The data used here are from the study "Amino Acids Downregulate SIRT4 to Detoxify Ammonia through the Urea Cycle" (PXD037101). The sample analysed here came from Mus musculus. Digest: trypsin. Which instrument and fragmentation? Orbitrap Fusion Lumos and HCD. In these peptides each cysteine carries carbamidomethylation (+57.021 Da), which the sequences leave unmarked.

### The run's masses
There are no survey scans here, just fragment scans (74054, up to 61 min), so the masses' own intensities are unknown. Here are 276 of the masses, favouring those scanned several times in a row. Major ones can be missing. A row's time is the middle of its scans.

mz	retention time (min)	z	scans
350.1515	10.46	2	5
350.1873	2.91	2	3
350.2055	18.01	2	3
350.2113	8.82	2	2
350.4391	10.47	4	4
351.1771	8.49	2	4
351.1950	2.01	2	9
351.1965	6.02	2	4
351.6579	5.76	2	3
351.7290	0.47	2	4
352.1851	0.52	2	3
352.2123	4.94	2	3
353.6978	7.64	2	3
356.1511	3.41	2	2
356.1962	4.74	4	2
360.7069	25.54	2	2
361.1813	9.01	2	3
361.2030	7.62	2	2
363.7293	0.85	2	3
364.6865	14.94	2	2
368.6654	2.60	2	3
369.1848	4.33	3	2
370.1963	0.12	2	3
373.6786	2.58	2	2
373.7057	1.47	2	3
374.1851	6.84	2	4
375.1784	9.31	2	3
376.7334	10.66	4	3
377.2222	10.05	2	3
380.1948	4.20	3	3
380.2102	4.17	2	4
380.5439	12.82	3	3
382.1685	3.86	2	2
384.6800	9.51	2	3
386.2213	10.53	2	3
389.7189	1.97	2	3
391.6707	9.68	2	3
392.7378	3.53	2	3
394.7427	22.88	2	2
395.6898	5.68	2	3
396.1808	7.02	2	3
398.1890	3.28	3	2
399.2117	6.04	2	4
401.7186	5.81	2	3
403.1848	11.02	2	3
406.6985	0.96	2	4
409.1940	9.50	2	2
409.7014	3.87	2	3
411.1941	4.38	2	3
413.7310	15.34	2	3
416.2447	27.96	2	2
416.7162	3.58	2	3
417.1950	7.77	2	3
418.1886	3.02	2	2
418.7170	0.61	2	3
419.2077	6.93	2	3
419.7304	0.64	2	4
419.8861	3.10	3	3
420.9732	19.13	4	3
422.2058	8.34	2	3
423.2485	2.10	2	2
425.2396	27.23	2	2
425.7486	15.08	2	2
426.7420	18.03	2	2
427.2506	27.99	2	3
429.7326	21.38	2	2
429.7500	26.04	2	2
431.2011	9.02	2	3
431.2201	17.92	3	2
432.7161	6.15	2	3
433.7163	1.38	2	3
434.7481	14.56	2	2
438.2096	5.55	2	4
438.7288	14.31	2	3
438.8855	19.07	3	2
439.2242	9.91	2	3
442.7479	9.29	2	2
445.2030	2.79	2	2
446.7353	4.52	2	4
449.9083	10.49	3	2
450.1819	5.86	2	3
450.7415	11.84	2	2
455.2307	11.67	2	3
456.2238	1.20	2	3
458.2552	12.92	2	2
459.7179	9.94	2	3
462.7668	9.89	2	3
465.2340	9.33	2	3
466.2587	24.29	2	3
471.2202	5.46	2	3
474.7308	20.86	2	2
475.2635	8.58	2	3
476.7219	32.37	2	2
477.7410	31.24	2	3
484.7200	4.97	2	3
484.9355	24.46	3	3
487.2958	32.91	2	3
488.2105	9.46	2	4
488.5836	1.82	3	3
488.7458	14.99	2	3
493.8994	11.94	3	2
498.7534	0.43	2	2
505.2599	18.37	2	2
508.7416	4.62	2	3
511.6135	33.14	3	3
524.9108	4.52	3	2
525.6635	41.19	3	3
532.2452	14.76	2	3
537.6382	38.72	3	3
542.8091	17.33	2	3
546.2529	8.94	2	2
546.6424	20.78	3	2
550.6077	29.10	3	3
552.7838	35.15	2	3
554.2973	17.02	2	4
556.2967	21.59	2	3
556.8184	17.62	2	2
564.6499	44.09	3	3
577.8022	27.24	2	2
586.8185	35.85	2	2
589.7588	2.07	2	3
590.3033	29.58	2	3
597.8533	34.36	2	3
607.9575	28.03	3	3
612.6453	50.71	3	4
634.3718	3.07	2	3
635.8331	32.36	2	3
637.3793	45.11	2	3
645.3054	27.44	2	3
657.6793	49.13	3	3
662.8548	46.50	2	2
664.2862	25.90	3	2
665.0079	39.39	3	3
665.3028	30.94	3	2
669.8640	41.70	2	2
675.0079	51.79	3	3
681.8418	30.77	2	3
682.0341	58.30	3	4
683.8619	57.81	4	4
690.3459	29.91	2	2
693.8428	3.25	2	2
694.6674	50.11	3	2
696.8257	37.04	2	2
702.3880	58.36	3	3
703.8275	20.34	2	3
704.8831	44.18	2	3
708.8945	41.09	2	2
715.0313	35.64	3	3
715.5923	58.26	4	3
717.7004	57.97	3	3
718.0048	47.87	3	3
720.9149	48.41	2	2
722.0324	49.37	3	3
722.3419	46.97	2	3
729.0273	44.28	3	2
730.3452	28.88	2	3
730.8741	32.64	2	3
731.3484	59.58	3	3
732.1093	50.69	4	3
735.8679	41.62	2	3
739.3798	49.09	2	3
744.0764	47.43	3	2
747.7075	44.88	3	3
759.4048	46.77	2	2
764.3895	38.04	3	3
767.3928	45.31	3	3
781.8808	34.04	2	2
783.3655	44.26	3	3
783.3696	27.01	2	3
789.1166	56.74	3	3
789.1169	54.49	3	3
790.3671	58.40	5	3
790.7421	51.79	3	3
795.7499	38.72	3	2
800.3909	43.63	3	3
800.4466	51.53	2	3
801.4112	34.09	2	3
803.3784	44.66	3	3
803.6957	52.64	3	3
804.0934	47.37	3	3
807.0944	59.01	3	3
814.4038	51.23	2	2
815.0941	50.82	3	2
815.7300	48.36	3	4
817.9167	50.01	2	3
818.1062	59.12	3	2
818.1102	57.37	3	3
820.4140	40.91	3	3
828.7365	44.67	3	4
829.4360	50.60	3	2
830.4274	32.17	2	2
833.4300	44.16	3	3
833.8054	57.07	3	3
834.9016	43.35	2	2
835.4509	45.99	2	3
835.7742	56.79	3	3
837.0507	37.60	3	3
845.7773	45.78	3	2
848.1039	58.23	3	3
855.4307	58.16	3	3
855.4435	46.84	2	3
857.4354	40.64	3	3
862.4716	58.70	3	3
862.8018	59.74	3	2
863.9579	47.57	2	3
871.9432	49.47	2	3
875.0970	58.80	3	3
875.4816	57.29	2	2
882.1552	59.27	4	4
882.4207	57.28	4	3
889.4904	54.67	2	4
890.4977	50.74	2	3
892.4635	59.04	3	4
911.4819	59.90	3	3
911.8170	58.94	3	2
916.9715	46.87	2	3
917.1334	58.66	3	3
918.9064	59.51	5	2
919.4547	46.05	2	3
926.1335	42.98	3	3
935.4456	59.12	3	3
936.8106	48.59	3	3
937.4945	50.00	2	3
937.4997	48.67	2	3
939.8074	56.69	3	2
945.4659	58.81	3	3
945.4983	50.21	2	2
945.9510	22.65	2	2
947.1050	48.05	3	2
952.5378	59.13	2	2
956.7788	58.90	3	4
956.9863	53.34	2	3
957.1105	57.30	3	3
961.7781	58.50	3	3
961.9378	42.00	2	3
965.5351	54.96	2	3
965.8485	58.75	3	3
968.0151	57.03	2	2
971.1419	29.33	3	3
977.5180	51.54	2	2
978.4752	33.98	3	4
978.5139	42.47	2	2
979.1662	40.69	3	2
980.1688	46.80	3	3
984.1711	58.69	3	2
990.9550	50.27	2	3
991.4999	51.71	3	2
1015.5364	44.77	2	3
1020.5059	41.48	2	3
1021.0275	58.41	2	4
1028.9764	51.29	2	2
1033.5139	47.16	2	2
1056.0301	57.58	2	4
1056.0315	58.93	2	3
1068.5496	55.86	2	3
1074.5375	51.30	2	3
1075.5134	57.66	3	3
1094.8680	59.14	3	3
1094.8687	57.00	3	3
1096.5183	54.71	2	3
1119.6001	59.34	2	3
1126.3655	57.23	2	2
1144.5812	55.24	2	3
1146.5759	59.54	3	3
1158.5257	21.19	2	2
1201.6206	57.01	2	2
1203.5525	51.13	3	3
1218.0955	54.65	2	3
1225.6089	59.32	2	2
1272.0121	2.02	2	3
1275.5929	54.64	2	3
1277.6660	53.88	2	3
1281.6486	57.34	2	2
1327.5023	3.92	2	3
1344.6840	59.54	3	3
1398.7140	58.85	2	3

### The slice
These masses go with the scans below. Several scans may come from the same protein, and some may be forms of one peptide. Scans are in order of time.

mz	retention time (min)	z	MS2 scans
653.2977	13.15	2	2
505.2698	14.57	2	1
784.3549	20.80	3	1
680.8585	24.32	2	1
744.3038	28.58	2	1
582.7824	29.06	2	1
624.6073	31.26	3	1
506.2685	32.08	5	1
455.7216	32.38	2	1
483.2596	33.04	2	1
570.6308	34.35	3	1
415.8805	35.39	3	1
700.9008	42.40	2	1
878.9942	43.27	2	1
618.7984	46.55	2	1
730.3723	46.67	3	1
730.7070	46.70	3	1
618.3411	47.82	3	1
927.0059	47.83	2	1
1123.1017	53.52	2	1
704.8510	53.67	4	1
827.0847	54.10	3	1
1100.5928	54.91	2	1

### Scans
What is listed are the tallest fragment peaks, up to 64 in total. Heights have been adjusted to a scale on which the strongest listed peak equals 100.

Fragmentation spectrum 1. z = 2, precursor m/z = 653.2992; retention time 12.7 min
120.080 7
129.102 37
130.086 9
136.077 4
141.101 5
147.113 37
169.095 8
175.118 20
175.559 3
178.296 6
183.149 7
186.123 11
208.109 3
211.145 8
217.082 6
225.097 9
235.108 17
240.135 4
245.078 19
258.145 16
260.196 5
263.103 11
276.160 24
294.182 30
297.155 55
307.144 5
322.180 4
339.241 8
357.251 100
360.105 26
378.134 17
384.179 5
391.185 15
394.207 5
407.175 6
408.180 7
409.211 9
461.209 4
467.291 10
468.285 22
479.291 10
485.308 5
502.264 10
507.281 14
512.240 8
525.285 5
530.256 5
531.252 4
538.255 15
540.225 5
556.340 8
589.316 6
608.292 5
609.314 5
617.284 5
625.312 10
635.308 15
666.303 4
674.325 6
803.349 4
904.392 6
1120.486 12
Top candidate: GKDTTEGDTPER
Estimated probability: 0.90
Fragment ions:
ion	m/z
b2-NH3	169.095
y1	175.118
b2	186.123
y4	502.264
y5	617.284
y7	803.349
y8	904.392
y10	1120.486

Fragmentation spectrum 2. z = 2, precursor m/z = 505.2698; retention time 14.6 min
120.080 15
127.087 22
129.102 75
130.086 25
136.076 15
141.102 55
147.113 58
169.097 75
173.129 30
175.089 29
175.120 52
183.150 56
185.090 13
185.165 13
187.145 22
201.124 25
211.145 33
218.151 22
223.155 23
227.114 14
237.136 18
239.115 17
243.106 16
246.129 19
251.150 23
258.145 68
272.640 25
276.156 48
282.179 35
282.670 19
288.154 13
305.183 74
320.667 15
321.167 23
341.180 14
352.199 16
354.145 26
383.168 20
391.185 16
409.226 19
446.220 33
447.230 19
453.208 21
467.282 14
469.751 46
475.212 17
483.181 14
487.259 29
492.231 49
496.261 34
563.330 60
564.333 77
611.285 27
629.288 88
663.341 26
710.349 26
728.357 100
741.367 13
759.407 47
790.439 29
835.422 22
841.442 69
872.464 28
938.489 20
Top candidate: APIVHTDEK
Estimated probability: 0.99
Fragment ions:
ion	m/z
y1-H2O	129.102
y1-NH3	130.086
a2	141.102
y1	147.113
b2	169.097
int(PI-CO)	183.150
int(PI)	211.145
int(VH)	237.136
int(HT)	239.115
y2-H2O	258.145
y2	276.156
b3	282.179
y3	391.185
int(VHTD)	453.208
y8++	469.751
int(HTDE)	483.181
y4	492.231
precursor-H2O++	496.261
y5-H2O	611.285
y5	629.288
y6-H2O	710.349
y6	728.357
y7	841.442
y8	938.489

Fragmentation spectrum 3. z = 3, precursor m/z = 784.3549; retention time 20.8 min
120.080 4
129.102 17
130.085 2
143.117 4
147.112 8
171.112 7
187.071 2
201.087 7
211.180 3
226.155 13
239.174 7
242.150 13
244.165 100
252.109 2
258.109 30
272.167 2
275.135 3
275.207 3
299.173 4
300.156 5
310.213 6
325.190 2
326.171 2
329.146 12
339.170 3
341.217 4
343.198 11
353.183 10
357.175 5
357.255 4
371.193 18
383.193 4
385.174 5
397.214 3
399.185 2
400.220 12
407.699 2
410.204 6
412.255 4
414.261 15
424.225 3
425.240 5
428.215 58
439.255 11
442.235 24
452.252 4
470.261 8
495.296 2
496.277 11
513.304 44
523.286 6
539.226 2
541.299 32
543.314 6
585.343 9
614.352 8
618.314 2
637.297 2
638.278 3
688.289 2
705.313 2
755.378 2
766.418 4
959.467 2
Top candidate: unidentified

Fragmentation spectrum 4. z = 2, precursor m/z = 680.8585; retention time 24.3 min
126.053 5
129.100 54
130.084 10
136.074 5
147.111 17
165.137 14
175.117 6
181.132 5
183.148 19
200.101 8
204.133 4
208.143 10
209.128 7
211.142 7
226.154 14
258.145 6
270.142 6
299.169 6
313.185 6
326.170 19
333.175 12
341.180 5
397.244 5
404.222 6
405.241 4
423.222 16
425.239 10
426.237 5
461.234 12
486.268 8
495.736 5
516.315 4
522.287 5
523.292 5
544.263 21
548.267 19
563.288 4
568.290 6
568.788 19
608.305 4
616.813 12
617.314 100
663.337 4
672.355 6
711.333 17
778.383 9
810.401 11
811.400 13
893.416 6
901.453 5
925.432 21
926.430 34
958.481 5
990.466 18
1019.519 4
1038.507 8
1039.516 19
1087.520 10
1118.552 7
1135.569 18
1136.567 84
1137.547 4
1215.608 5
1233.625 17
Top candidate: KPPIDVYSGAGEK
Estimated probability: 0.99
Fragment ions:
ion	m/z
y1-NH3	130.084
imm(Y)	136.074
y1	147.111
b2-H2O	208.143
b2-NH3	209.128
b2	226.154
y2-H2O	258.145
int(PID)	326.170
y3	333.175
int(PPID)	423.222
int(PIDV)	425.239
y5	461.234
y6	548.267
y11++	568.290
y12-NH3++	608.305
y12++	616.813
precursor-NH3++	672.355
y7	711.333
y8	810.401
y9	925.432
y10	1038.507
y11-NH3	1118.552
y11	1135.569
y12-NH3	1215.608
Further peaks fit a co-eluting peptide: KFPPDGSAPYGAR, charge 2, m/z 681.85; its peaks: y1 175.117, y8 778.383, y9 893.416, y10 990.466, y11 1087.520

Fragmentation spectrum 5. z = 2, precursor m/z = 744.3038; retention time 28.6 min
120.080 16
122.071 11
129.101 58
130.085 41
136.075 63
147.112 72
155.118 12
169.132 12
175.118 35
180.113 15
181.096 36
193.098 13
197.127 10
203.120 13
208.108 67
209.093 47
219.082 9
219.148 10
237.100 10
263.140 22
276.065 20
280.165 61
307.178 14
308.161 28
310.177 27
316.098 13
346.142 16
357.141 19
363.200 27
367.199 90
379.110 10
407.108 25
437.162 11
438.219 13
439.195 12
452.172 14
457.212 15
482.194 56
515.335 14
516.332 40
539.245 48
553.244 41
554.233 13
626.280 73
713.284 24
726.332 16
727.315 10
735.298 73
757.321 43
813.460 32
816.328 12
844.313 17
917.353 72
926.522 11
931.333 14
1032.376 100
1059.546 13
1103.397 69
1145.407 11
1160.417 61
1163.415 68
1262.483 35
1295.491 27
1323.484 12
Top candidate: QPVMDCMSGDGYK
Estimated probability: 0.99
Fragment ions:
ion	m/z
y1-H2O	129.101
y1-NH3	130.085
imm(Y)	136.075
y1	147.112
int(PV-CO)	169.132
int(PV)	197.127
b2-H2O	208.108
b2-NH3	209.093
int(MS)	219.082
int(DC)	276.065
b3-H2O	307.178
b3-NH3	308.161
y2	310.177
int(VMD)	346.142
y3	367.199
int(CMS)	379.110
int(MDC)	407.108
b4-H2O	438.219
b4-NH3	439.195
y5	539.245
b5-H2O	553.244
b5-NH3	554.233
y6	626.280
b6-H2O	713.284
precursor-H2O++	735.298
y7	757.321
b7-H2O	844.313
y8	917.353
y9	1032.376
b10-H2O	1103.397
y10-H2O	1145.407
b11-H2O	1160.417
y10	1163.415
y11	1262.483
b12-H2O	1323.484

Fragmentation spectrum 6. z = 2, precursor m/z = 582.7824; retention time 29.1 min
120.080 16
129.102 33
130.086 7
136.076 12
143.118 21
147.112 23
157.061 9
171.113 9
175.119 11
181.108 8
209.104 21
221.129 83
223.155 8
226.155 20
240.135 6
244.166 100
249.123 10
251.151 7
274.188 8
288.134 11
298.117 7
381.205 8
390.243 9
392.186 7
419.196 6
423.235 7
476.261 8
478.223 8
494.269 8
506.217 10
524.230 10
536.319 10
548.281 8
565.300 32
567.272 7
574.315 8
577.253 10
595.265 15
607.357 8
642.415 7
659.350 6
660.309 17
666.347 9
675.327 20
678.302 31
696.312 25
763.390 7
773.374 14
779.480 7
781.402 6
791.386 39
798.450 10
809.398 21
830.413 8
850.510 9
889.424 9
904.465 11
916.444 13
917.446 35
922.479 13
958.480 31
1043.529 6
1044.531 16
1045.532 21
Top candidate: TFSYTPSYAK
Estimated probability: 0.90
Fragment ions:
ion	m/z
imm(F)	120.080
y1-H2O	129.102
y1-NH3	130.086
imm(Y)	136.076
y1	147.112
a2	221.129
b2	249.123
int(PSYA)	419.196
y5	565.300
y6	666.347
y8	916.444

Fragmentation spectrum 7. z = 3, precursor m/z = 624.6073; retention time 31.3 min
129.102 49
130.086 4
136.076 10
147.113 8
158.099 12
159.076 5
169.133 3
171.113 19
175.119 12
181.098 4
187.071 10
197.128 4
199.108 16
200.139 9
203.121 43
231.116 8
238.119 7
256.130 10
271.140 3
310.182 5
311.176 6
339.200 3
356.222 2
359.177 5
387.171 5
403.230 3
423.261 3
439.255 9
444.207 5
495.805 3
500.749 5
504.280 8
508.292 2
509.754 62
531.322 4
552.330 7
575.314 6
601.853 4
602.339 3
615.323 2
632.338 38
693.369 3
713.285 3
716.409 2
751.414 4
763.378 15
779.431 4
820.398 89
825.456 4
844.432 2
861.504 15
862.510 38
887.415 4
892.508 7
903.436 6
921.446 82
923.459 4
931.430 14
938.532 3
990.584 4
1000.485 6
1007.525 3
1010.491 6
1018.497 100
Against scan 5, the neutral mass is about 384.21 Da heavier. Moved by the same mass: scan 5's y1 to 531.322 (y4 here), y3 to 751.414 (y6 here), y5 to 923.459 (y8 here), y6 to 1010.491 (y9 here).
Top candidate: QPVMDCMSGDGYKLDR
Estimated probability: 0.90
Fragment ions:
ion	m/z
imm(Y)	136.076
y1	175.119
y3	403.230
y4	531.322
y6	751.414
y8	923.459
y9	1010.491
Further peaks fit a co-eluting peptide: MVPTGMGASLER, charge 2, m/z 624.81; its peaks: b2 231.116, y4 504.280, y5 575.314, y6 632.338, y7 763.378, y8 820.398, y9 921.446, y10 1018.497

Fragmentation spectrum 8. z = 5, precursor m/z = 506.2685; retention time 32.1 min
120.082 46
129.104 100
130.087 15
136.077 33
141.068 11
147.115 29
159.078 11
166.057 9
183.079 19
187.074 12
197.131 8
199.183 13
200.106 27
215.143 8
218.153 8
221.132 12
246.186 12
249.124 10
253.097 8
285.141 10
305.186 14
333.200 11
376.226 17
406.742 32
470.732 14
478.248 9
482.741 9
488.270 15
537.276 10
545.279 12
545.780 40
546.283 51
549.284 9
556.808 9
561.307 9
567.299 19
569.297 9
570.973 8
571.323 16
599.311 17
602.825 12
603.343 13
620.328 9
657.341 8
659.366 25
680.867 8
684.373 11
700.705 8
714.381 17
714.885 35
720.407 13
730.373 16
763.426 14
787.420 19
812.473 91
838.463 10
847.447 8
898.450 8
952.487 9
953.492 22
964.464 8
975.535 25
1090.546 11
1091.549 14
Top candidate: IKGEIEFHNVTFHYPSRPEVK
Estimated probability: 0.90
Fragment ions:
ion	m/z
imm(F)	120.082
y1-H2O	129.104
y1-NH3	130.087
imm(Y)	136.077
y1	147.115
y2	246.186
y7++	406.742
y8++	488.270
y9++	556.808
int(PSRPE)	567.299
y14+++	570.973
y11++	680.867
y17+++	700.705
y13++	787.420
y7	812.473
y14-NH3++	847.447
b15-NH3++	898.450
y8	975.535

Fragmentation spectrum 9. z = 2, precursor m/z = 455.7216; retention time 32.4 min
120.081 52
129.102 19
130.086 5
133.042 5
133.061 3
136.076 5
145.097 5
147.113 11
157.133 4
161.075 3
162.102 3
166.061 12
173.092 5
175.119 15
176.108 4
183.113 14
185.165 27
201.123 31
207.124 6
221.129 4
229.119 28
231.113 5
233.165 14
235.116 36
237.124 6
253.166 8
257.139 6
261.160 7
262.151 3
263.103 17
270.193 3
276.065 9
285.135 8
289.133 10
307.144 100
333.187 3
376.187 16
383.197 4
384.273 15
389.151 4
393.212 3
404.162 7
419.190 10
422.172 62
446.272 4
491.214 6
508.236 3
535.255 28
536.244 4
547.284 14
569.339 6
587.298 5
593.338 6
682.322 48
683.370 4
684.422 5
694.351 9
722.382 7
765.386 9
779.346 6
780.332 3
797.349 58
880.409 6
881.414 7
Top candidate: IDFIDCK
Estimated probability: 0.99
Fragment ions:
ion	m/z
imm(F)	120.081
y1-H2O	129.102
y1-NH3	130.086
imm(C(cam))	133.042
y1	147.113
a2	201.123
b2	229.119
int(FI-CO)	233.165
int(FI)	261.160
int(DF)	263.103
int(DC)	276.065
y2-H2O	289.133
y2	307.144
b3	376.187
int(IDC)	389.151
y3-H2O	404.162
y3	422.172
int(DFID)	491.214
y4	535.255
y5	682.322
y6-H2O	779.346
y6	797.349

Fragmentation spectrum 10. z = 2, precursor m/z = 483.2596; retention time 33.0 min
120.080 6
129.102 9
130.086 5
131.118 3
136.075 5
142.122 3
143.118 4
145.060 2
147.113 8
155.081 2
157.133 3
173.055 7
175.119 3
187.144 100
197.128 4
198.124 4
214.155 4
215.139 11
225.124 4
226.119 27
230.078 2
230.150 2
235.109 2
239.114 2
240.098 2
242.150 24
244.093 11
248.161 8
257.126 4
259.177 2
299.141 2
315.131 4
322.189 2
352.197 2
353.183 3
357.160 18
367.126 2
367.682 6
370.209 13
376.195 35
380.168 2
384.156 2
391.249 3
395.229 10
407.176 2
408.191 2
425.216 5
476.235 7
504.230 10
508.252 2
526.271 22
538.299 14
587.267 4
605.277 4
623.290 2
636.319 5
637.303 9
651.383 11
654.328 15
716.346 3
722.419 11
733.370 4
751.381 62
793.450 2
Top candidate: TLPQMFTK
Estimated probability: 0.90
Fragment ions:
ion	m/z
imm(F)	120.080
y1-H2O	129.102
y1-NH3	130.086
y1	147.113
a2	187.144
b2-H2O	197.128
int(PQ-CO)	198.124
b2	215.139
int(PQ)	226.119
y2-H2O	230.150
y2	248.161
int(PQM)	357.160
y6-NH3++	367.682
y6++	376.195
y3	395.229
int(QMF)	407.176
int(PQMF)	504.230
y4	526.271
int(PQMFT)	605.277
y5-H2O	636.319
y5-NH3	637.303
y5	654.328
y6-H2O	733.370
y6	751.381

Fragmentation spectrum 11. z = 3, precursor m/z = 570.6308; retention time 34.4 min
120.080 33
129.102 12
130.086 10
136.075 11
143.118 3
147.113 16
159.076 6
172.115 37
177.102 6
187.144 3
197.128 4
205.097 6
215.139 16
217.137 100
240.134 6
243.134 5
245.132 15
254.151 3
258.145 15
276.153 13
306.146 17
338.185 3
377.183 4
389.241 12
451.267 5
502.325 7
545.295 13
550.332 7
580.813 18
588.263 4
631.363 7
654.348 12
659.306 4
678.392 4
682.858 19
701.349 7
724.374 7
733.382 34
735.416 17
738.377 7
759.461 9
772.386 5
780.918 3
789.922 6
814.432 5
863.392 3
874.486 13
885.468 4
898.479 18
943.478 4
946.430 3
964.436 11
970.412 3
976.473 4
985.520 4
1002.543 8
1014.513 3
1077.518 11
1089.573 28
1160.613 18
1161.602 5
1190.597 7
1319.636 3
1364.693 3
Top candidate: MLTGFASQDKEILEK
Estimated probability: 0.99
Fragment ions:
ion	m/z
imm(F)	120.080
y1-H2O	129.102
y1-NH3	130.086
y1	147.113
int(TG)	159.076
int(GF-CO)	177.102
int(LT-CO)	187.144
int(LT-H2O)	197.128
int(GF)	205.097
int(LT)	215.139
a2	217.137
b2	245.132
y2-H2O	258.145
y2	276.153
int(TGF)	306.146
int(TGFA)	377.183
y3	389.241
y4	502.325
y9++	545.295
y10++	580.813
y5	631.363
y11++	654.348
y12++	682.858
y13-H2O++	724.374
y13++	733.382
y6	759.461
y14-H2O++	780.918
y14++	789.922
y7	874.486
y8-NH3	985.520
y8	1002.543
y9	1089.573
y10	1160.613
y12	1364.693
Further peaks fit a co-eluting peptide: ELYGQVLYR, charge 2, m/z 570.81; its peaks: b2 243.134, y2 338.185, y3 451.267, y4 550.332, y5 678.392, y6 735.416, y7 898.479

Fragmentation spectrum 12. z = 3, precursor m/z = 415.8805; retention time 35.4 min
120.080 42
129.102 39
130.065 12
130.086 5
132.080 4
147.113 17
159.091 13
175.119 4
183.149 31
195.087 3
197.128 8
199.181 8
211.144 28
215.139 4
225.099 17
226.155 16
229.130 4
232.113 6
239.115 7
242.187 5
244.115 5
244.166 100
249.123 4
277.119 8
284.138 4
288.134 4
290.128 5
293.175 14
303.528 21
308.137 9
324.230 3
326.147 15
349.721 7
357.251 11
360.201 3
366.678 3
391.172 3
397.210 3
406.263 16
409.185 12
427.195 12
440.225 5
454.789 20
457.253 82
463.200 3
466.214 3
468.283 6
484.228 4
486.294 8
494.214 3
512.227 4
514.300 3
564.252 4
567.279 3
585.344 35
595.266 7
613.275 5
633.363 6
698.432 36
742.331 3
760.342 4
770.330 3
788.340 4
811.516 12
Top candidate: TSHTWFEIPK
Estimated probability: 0.99
Fragment ions:
ion	m/z
imm(F)	120.080
y1-H2O	129.102
y1-NH3	130.086
y1	147.113
imm(W)	159.091
y2-H2O	226.155
y2	244.166
b3-H2O	308.137
b3	326.147
y3	357.251
b4-H2O	409.185
b4	427.195
int(WFE)	463.200
y4-H2O	468.283
y4	486.294
int(SHTW)	512.227
b5-H2O	595.266
b5	613.275
y5	633.363
b6-H2O	742.331
b6	760.342

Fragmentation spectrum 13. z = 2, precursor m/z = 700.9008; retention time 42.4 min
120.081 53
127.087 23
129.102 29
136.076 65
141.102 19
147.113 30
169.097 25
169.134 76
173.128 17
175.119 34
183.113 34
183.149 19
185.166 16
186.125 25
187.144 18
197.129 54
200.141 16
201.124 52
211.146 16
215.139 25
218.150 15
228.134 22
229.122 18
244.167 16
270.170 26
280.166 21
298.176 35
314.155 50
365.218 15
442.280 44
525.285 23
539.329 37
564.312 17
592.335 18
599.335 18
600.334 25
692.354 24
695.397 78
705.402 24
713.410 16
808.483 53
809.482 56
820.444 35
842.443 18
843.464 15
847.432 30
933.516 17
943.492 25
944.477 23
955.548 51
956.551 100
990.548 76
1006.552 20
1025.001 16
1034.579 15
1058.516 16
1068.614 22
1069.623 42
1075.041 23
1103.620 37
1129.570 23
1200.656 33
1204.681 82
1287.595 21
Top candidate: PVTLGIDLGTTSVK
Estimated probability: 0.99
Fragment ions:
ion	m/z
y1-H2O	129.102
y1	147.113
a2	169.134
b2	197.129
b3-H2O	280.166
b3	298.176
y6	592.335
y7	705.402
b8	809.482
y8	820.444
y9	933.516
y10	990.548
b11	1068.614
y11	1103.620
y12	1204.681

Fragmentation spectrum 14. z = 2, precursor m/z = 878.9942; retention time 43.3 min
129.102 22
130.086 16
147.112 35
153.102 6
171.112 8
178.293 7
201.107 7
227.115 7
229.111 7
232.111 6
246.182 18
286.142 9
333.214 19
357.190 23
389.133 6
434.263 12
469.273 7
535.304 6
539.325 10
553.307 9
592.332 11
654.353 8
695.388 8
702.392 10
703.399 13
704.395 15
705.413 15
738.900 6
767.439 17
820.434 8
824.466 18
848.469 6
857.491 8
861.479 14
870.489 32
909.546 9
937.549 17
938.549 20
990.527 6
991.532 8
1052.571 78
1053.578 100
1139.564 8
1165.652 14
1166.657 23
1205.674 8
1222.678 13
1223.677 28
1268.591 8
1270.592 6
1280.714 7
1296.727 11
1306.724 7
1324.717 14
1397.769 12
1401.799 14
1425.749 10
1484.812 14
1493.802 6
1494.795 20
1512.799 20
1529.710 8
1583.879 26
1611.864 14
Compared with scan 13, this peptide measures about 356.19 Da heavier. The peaks in common include scan 13's y1, y6, y7, y8 and y10. Shifted by that mass: that scan's b2 to 553.307 (b5 here), b3 to 654.353 (b6 here), b8 to 1165.652 (b11 here).
Top candidate: (+42.01)-ASRPVTLGIDLGTTSVK
Estimated probability: 0.99
Fragment ions:
ion	m/z
y1-H2O	129.102
y1-NH3	130.086
y1	147.112
int(LG)	171.112
y2	246.182
y3	333.214
b3	357.190
y4	434.263
b9++	469.273
y5	535.304
b5	553.307
y6	592.332
b6	654.353
y7	705.413
b7	767.439
y8	820.434
b8	824.466
precursor-NH3++	870.489
a9	909.546
b9	937.549
y10	990.527
y10 M+1	991.532
b10	1052.571
b10 M+1	1053.578
b11	1165.652
b12-NH3	1205.674
b12	1222.678
b13-NH3	1306.724
b15-H2O	1493.802
b15-NH3	1494.795

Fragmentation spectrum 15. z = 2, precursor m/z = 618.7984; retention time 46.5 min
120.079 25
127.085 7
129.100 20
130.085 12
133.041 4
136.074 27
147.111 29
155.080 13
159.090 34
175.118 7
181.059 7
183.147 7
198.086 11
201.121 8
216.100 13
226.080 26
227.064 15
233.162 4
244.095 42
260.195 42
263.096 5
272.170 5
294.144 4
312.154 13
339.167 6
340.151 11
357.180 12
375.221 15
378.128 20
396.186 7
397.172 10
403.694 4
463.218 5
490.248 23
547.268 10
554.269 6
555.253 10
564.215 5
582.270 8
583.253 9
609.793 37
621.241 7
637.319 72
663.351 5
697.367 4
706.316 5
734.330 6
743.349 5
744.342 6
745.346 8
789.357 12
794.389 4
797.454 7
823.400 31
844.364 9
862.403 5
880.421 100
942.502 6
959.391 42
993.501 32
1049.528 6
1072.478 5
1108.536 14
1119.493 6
Top candidate: QDIGWFDDLK
Estimated probability: 0.99
Fragment ions:
ion	m/z
imm(F)	120.079
y1-NH3	130.085
y1	147.111
imm(W)	159.090
a2	216.100
b2-H2O	226.080
b2-NH3	227.064
b2	244.095
y2	260.195
b3-H2O	339.167
b3-NH3	340.151
b3	357.180
y3	375.221
int(FDD)	378.128
b4-H2O	396.186
b4-NH3	397.172
y6-NH3++	403.694
y4	490.248
b5-H2O	582.270
b5-NH3	583.253
precursor-H2O++	609.793
y5	637.319
y6	823.400
b7-H2O	844.364
y7-H2O	862.403
y7	880.421
b8-H2O	959.391
y8	993.501
b9-H2O	1072.478
y9	1108.536

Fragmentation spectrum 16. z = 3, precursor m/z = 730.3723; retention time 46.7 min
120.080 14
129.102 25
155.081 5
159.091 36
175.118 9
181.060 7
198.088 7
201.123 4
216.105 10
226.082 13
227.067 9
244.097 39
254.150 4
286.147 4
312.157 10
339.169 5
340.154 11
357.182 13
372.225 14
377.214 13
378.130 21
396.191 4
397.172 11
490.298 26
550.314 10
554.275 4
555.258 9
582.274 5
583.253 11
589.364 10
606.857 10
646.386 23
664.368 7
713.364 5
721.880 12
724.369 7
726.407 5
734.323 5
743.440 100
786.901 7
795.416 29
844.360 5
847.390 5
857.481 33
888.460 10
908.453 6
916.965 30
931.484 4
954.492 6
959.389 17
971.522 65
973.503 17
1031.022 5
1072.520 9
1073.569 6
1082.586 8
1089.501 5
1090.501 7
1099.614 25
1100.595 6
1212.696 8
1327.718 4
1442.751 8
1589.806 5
Against scan 15, this peptide measures about 952.51 Da heavier. Shared peaks include scan 15's b2 and b3. Shifted by that mass: that scan's y1 to 1099.614 (y10 here), y2 to 1212.696 (y11 here), y3 to 1327.718 (y12 here), y4 to 1442.751 (y13 here), y5 to 1589.806 (y14 here).
Top candidate: QDIGWFDDLKNNPGVLTTR
Estimated probability: 0.99
Fragment ions:
ion	m/z
imm(F)	120.080
int(PG)	155.081
imm(W)	159.091
y1	175.118
b2-H2O	226.082
b2-NH3	227.067
b2	244.097
int(PGV)	254.150
b3-H2O	339.169
b3-NH3	340.154
b3	357.182
y7++	372.225
y3	377.214
int(FDD)	378.130
b4-H2O	396.191
b4-NH3	397.172
y4	490.298
y10++	550.314
b5-H2O	582.274
b5-NH3	583.253
y5	589.364
y11++	606.857
y6	646.386
y12++	664.368
y13-NH3++	713.364
y13++	721.880
precursor-H2O+++	724.369
y7-NH3	726.407
y7	743.440
y14-NH3++	786.901
y14++	795.416
b7-H2O	844.360
y8	857.481
y15++	888.460
y16-NH3++	908.453
y16++	916.965
y9-NH3	954.492
b8-H2O	959.389
y9	971.522
y17++	973.503
y18++	1031.022
y10-NH3	1082.586
y10	1099.614
y11	1212.696
y12	1327.718
y13	1442.751
y14	1589.806

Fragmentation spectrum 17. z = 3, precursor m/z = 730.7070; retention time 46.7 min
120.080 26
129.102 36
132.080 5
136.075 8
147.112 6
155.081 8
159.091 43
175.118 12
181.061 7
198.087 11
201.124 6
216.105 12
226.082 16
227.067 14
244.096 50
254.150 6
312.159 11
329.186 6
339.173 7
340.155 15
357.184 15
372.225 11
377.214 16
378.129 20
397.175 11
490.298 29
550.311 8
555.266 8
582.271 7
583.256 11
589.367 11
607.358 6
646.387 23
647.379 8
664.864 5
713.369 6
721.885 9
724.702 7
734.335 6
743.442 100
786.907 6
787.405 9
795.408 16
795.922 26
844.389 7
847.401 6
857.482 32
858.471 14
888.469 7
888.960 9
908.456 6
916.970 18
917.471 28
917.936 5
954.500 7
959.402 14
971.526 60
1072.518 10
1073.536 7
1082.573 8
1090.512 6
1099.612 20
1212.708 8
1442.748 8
Top candidate: QDIGWFDDLKNNPGVLTTR isolated at M+1
Estimated probability: 0.99
Fragment ions:
ion	m/z
imm(F)	120.080
int(PG)	155.081
imm(W)	159.091
y1	175.118
b2-H2O	226.082
b2-NH3	227.067
b2	244.096
int(PGV)	254.150
a3	329.186
b3-H2O	339.173
b3-NH3	340.155
b3	357.184
y7++	372.225
y3	377.214
int(FDD)	378.129
b4-NH3	397.175
y4	490.298
y10++	550.311
b5-H2O	582.271
b5-NH3	583.256
y5	589.367
y6	646.387
y13-NH3++	713.369
y13++	721.885
precursor-NH3+++	724.702
y7	743.442
y14-NH3++	786.907
y14-NH3++ M+1	787.405
y14++	795.408
y8	857.482
y15++	888.469
y16-NH3++	908.456
y16++	916.970
y16++ M+1	917.471
y9-NH3	954.500
b8-H2O	959.402
y9	971.526
y10	1099.612
y11	1212.708
y13	1442.748

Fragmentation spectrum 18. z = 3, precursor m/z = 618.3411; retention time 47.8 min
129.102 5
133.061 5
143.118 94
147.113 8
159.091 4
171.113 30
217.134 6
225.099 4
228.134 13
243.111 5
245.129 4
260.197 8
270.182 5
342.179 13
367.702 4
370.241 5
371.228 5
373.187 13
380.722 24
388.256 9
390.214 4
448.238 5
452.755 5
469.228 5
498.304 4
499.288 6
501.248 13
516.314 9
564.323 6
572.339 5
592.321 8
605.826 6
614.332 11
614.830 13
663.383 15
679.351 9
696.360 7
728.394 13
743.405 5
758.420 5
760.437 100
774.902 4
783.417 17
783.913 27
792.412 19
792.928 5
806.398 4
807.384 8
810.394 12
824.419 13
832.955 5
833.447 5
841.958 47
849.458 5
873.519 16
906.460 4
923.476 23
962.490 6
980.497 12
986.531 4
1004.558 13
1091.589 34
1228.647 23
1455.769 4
Top candidate: GIVQNLHSMLPFQQLK
Estimated probability: 0.99
Fragment ions:
ion	m/z
y1-H2O	129.102
a2	143.118
y1	147.113
b2	171.113
int(PF-CO)	217.134
int(HS)	225.099
int(VQ)	228.134
int(QN)	243.111
int(PF)	245.129
y2	260.197
b3	270.182
int(VQN)	342.179
y3-NH3	371.228
int(PFQ)	373.187
y6++	380.722
y3	388.256
y4-H2O	498.304
y4-NH3	499.288
int(PFQQ)	501.248
y4	516.314
y10-H2O++	605.826
int(PFQQL)	614.332
y10++	614.830
y5	663.383
y12++	728.394
y6-NH3	743.405
y6	760.437
y13-H2O++	783.417
y13-NH3++	783.913
y13++	792.412
y14-H2O++	832.955
y14-NH3++	833.447
y14++	841.958
b8	849.458
y7	873.519
b9-H2O	962.490
b9	980.497
y8	1004.558
y9	1091.589
y10	1228.647
y12	1455.769

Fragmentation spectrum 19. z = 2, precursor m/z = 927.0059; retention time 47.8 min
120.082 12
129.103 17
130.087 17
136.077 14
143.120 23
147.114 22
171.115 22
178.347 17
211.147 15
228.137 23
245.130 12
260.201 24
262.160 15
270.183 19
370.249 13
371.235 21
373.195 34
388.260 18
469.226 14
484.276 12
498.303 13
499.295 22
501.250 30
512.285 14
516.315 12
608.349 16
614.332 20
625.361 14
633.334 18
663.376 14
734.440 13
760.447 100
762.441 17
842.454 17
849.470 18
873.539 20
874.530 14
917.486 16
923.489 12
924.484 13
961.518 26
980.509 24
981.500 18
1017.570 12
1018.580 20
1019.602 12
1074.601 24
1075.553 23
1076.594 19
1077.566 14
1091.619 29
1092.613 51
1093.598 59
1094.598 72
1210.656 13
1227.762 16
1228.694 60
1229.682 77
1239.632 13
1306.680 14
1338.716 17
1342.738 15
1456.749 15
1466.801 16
Same neutral mass as scan 18, at another charge and at about the same time. The peaks in common include that scan's b9, y1, y2, y3, y4, y5, y6 and y7.
Top candidate: GIVQNLHSMLPFQQLK
Estimated probability: 0.99
Fragment ions:
ion	m/z
imm(F)	120.082
y1-H2O	129.103
y1-NH3	130.087
a2	143.120
y1	147.114
b2	171.115
y2	260.201
b3	270.183
y3-H2O	370.249
y3-NH3	371.235
y3	388.260
int(LHSM)	469.226
y4-NH3	499.295
int(PFQQ)	501.250
b5	512.285
y4	516.315
b6-NH3	608.349
int(PFQQL)	614.332
b6	625.361
y5	663.376
a7	734.440
y6	760.447
b7	762.441
b8	849.470
y7	873.539
b9	980.509
y9	1091.619
b10	1093.598
b10 M+1	1094.598
y10-H2O	1210.656

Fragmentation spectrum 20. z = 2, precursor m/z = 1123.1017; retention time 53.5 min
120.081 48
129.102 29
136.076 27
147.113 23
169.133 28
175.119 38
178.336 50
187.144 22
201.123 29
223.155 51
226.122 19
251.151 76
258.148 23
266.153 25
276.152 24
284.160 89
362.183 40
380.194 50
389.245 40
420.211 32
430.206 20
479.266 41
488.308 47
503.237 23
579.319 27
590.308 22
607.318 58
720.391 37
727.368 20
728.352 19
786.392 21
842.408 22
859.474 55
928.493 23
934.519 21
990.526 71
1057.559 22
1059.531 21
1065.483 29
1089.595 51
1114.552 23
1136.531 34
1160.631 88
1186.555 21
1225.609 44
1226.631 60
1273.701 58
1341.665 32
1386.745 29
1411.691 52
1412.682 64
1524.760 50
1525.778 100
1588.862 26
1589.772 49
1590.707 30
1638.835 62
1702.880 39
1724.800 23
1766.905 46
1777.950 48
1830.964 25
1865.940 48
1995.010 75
Top candidate: LSTIQNSDIIAVMSQGVVIEK
Estimated probability: 0.90
Fragment ions:
ion	m/z
y1-H2O	129.102
y1	147.113
b2	201.123
y2-H2O	258.148
y2	276.152
b3-H2O	284.160
y3	389.245
y4	488.308
b7-NH3	727.368
y8	859.474
y9	990.526
y20-H2O++	1057.559
y10	1089.595
y11	1160.631
y12	1273.701
b13	1386.745
y15	1588.862
y16	1702.880
y17	1830.964

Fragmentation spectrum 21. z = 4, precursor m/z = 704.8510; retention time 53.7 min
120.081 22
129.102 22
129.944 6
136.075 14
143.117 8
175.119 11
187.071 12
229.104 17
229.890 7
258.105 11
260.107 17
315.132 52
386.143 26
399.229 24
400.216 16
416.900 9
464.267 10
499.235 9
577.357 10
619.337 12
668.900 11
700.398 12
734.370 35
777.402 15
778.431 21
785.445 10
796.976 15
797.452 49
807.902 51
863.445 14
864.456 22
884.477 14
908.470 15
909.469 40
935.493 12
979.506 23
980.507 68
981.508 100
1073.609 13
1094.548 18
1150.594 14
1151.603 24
Top candidate: not identified

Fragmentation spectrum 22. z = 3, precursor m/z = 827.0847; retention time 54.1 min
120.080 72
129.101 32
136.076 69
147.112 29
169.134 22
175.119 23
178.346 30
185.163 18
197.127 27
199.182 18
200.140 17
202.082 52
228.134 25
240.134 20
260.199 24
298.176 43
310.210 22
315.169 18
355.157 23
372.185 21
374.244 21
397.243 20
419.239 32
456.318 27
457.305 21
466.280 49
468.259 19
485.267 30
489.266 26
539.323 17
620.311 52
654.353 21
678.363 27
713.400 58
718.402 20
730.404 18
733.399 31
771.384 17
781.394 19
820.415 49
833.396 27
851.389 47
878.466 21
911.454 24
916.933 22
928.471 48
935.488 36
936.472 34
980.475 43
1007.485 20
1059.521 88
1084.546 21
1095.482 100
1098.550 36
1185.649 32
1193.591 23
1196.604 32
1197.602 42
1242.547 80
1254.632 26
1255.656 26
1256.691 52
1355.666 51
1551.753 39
Top candidate: SNIGIVSQEPVLFDCSIMDNIK
Estimated probability: 0.90
Fragment ions:
ion	m/z
imm(F)	120.080
y1-H2O	129.101
y1	147.112
b2	202.082
y2	260.199
int(PVL)	310.210
b3	315.169
b4-NH3	355.157
b4	372.185
y3	374.244
b5	485.267
y4	489.266
y5	620.311
b7-NH3	654.353
y6	733.399
y7	820.415
b9-NH3	911.454
b9	928.471
y9	1095.482
y21++	1196.604
y10	1242.547
y13	1551.753

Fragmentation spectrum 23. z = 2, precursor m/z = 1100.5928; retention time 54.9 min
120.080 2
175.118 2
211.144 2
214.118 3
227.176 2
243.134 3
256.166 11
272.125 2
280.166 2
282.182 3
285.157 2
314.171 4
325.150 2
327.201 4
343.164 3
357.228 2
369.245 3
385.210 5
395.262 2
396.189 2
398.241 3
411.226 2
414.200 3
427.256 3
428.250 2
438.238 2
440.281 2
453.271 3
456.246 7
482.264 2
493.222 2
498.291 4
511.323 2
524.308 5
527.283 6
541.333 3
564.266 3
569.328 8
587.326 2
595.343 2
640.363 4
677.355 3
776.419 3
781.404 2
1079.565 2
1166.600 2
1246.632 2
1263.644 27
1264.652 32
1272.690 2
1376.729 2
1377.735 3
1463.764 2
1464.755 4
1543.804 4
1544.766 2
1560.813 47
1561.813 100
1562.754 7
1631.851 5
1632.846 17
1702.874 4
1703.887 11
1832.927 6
Top candidate: AALLEAAPSLPSGFVVLASCAR
Estimated probability: 0.99
Fragment ions:
ion	m/z
imm(F)	120.080
y1	175.118
b3	256.166
int(EAA)	272.125
int(LEA)	314.171
b4	369.245
int(LEAA)	385.210
int(ALLE)	427.256
y4	493.222
b5	498.291
a6	541.333
b6	569.328
b7	640.363
y7	776.419
y10	1079.565
y11	1166.600
y12-NH3	1246.632
y12	1263.644
y12 M+1	1264.652
y13	1376.729
y13 M+1	1377.735
y14	1463.764
y15-NH3	1543.804
y15	1560.813
y16	1631.851
y17	1702.874

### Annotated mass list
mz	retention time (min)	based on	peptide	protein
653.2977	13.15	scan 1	GKDTTEGDTPER	Abcb11
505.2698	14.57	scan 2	APIVHTDEK	Nup210
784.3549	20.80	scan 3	unlabelled	-
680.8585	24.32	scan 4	KPPIDVYSGAGEK	Abcb11
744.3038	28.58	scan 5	QPVMDCMSGDGYK	Abcb11
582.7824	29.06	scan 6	TFSYTPSYAK	Abcb11
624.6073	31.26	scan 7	QPVMDCMSGDGYKLDR	Abcb11
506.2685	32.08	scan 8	IKGEIEFHNVTFHYPSRPEVK	Abcb11
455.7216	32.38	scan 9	IDFIDCK	Abcb11
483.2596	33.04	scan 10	TLPQMFTK	-
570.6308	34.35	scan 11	MLTGFASQDKEILEK	Abcb11
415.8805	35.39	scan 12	TSHTWFEIPK	Shpk
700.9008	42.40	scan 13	PVTLGIDLGTTSVK	Shpk
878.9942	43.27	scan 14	(+42.01)-ASRPVTLGIDLGTTSVK	Shpk
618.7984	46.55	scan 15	QDIGWFDDLK	Abcb11
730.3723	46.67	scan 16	QDIGWFDDLKNNPGVLTTR	Abcb11
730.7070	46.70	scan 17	QDIGWFDDLKNNPGVLTTR isolated at M+1	Abcb11
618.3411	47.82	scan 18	GIVQNLHSMLPFQQLK	Shpk
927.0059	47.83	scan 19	GIVQNLHSMLPFQQLK	Shpk
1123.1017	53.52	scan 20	LSTIQNSDIIAVMSQGVVIEK	Abcb11
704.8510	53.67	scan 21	unlabelled	-
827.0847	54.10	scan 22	SNIGIVSQEPVLFDCSIMDNIK	Abcb11
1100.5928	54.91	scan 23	AALLEAAPSLPSGFVVLASCAR	Shpk

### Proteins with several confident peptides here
- Scans 1, 4, 5, 6, 7, 8, 9, 11, 15, 16, 17, 20 and 22: 12 peptides of Bile salt export pump (Abcb11, Q9QY30). These scans cover residues 400-436, 671-682, 842-860, 921-935, 1034-1043, 1058-1070, 1078-1084, 1154-1175 and 1277-1297 of its 1321 residues.
- Scans 12, 13, 14, 18, 19 and 23: 5 peptides of Sedoheptulokinase (Shpk, Q9D5J6). These scans cover residues 2-40, 238-247 and 403-418 of its 476 residues.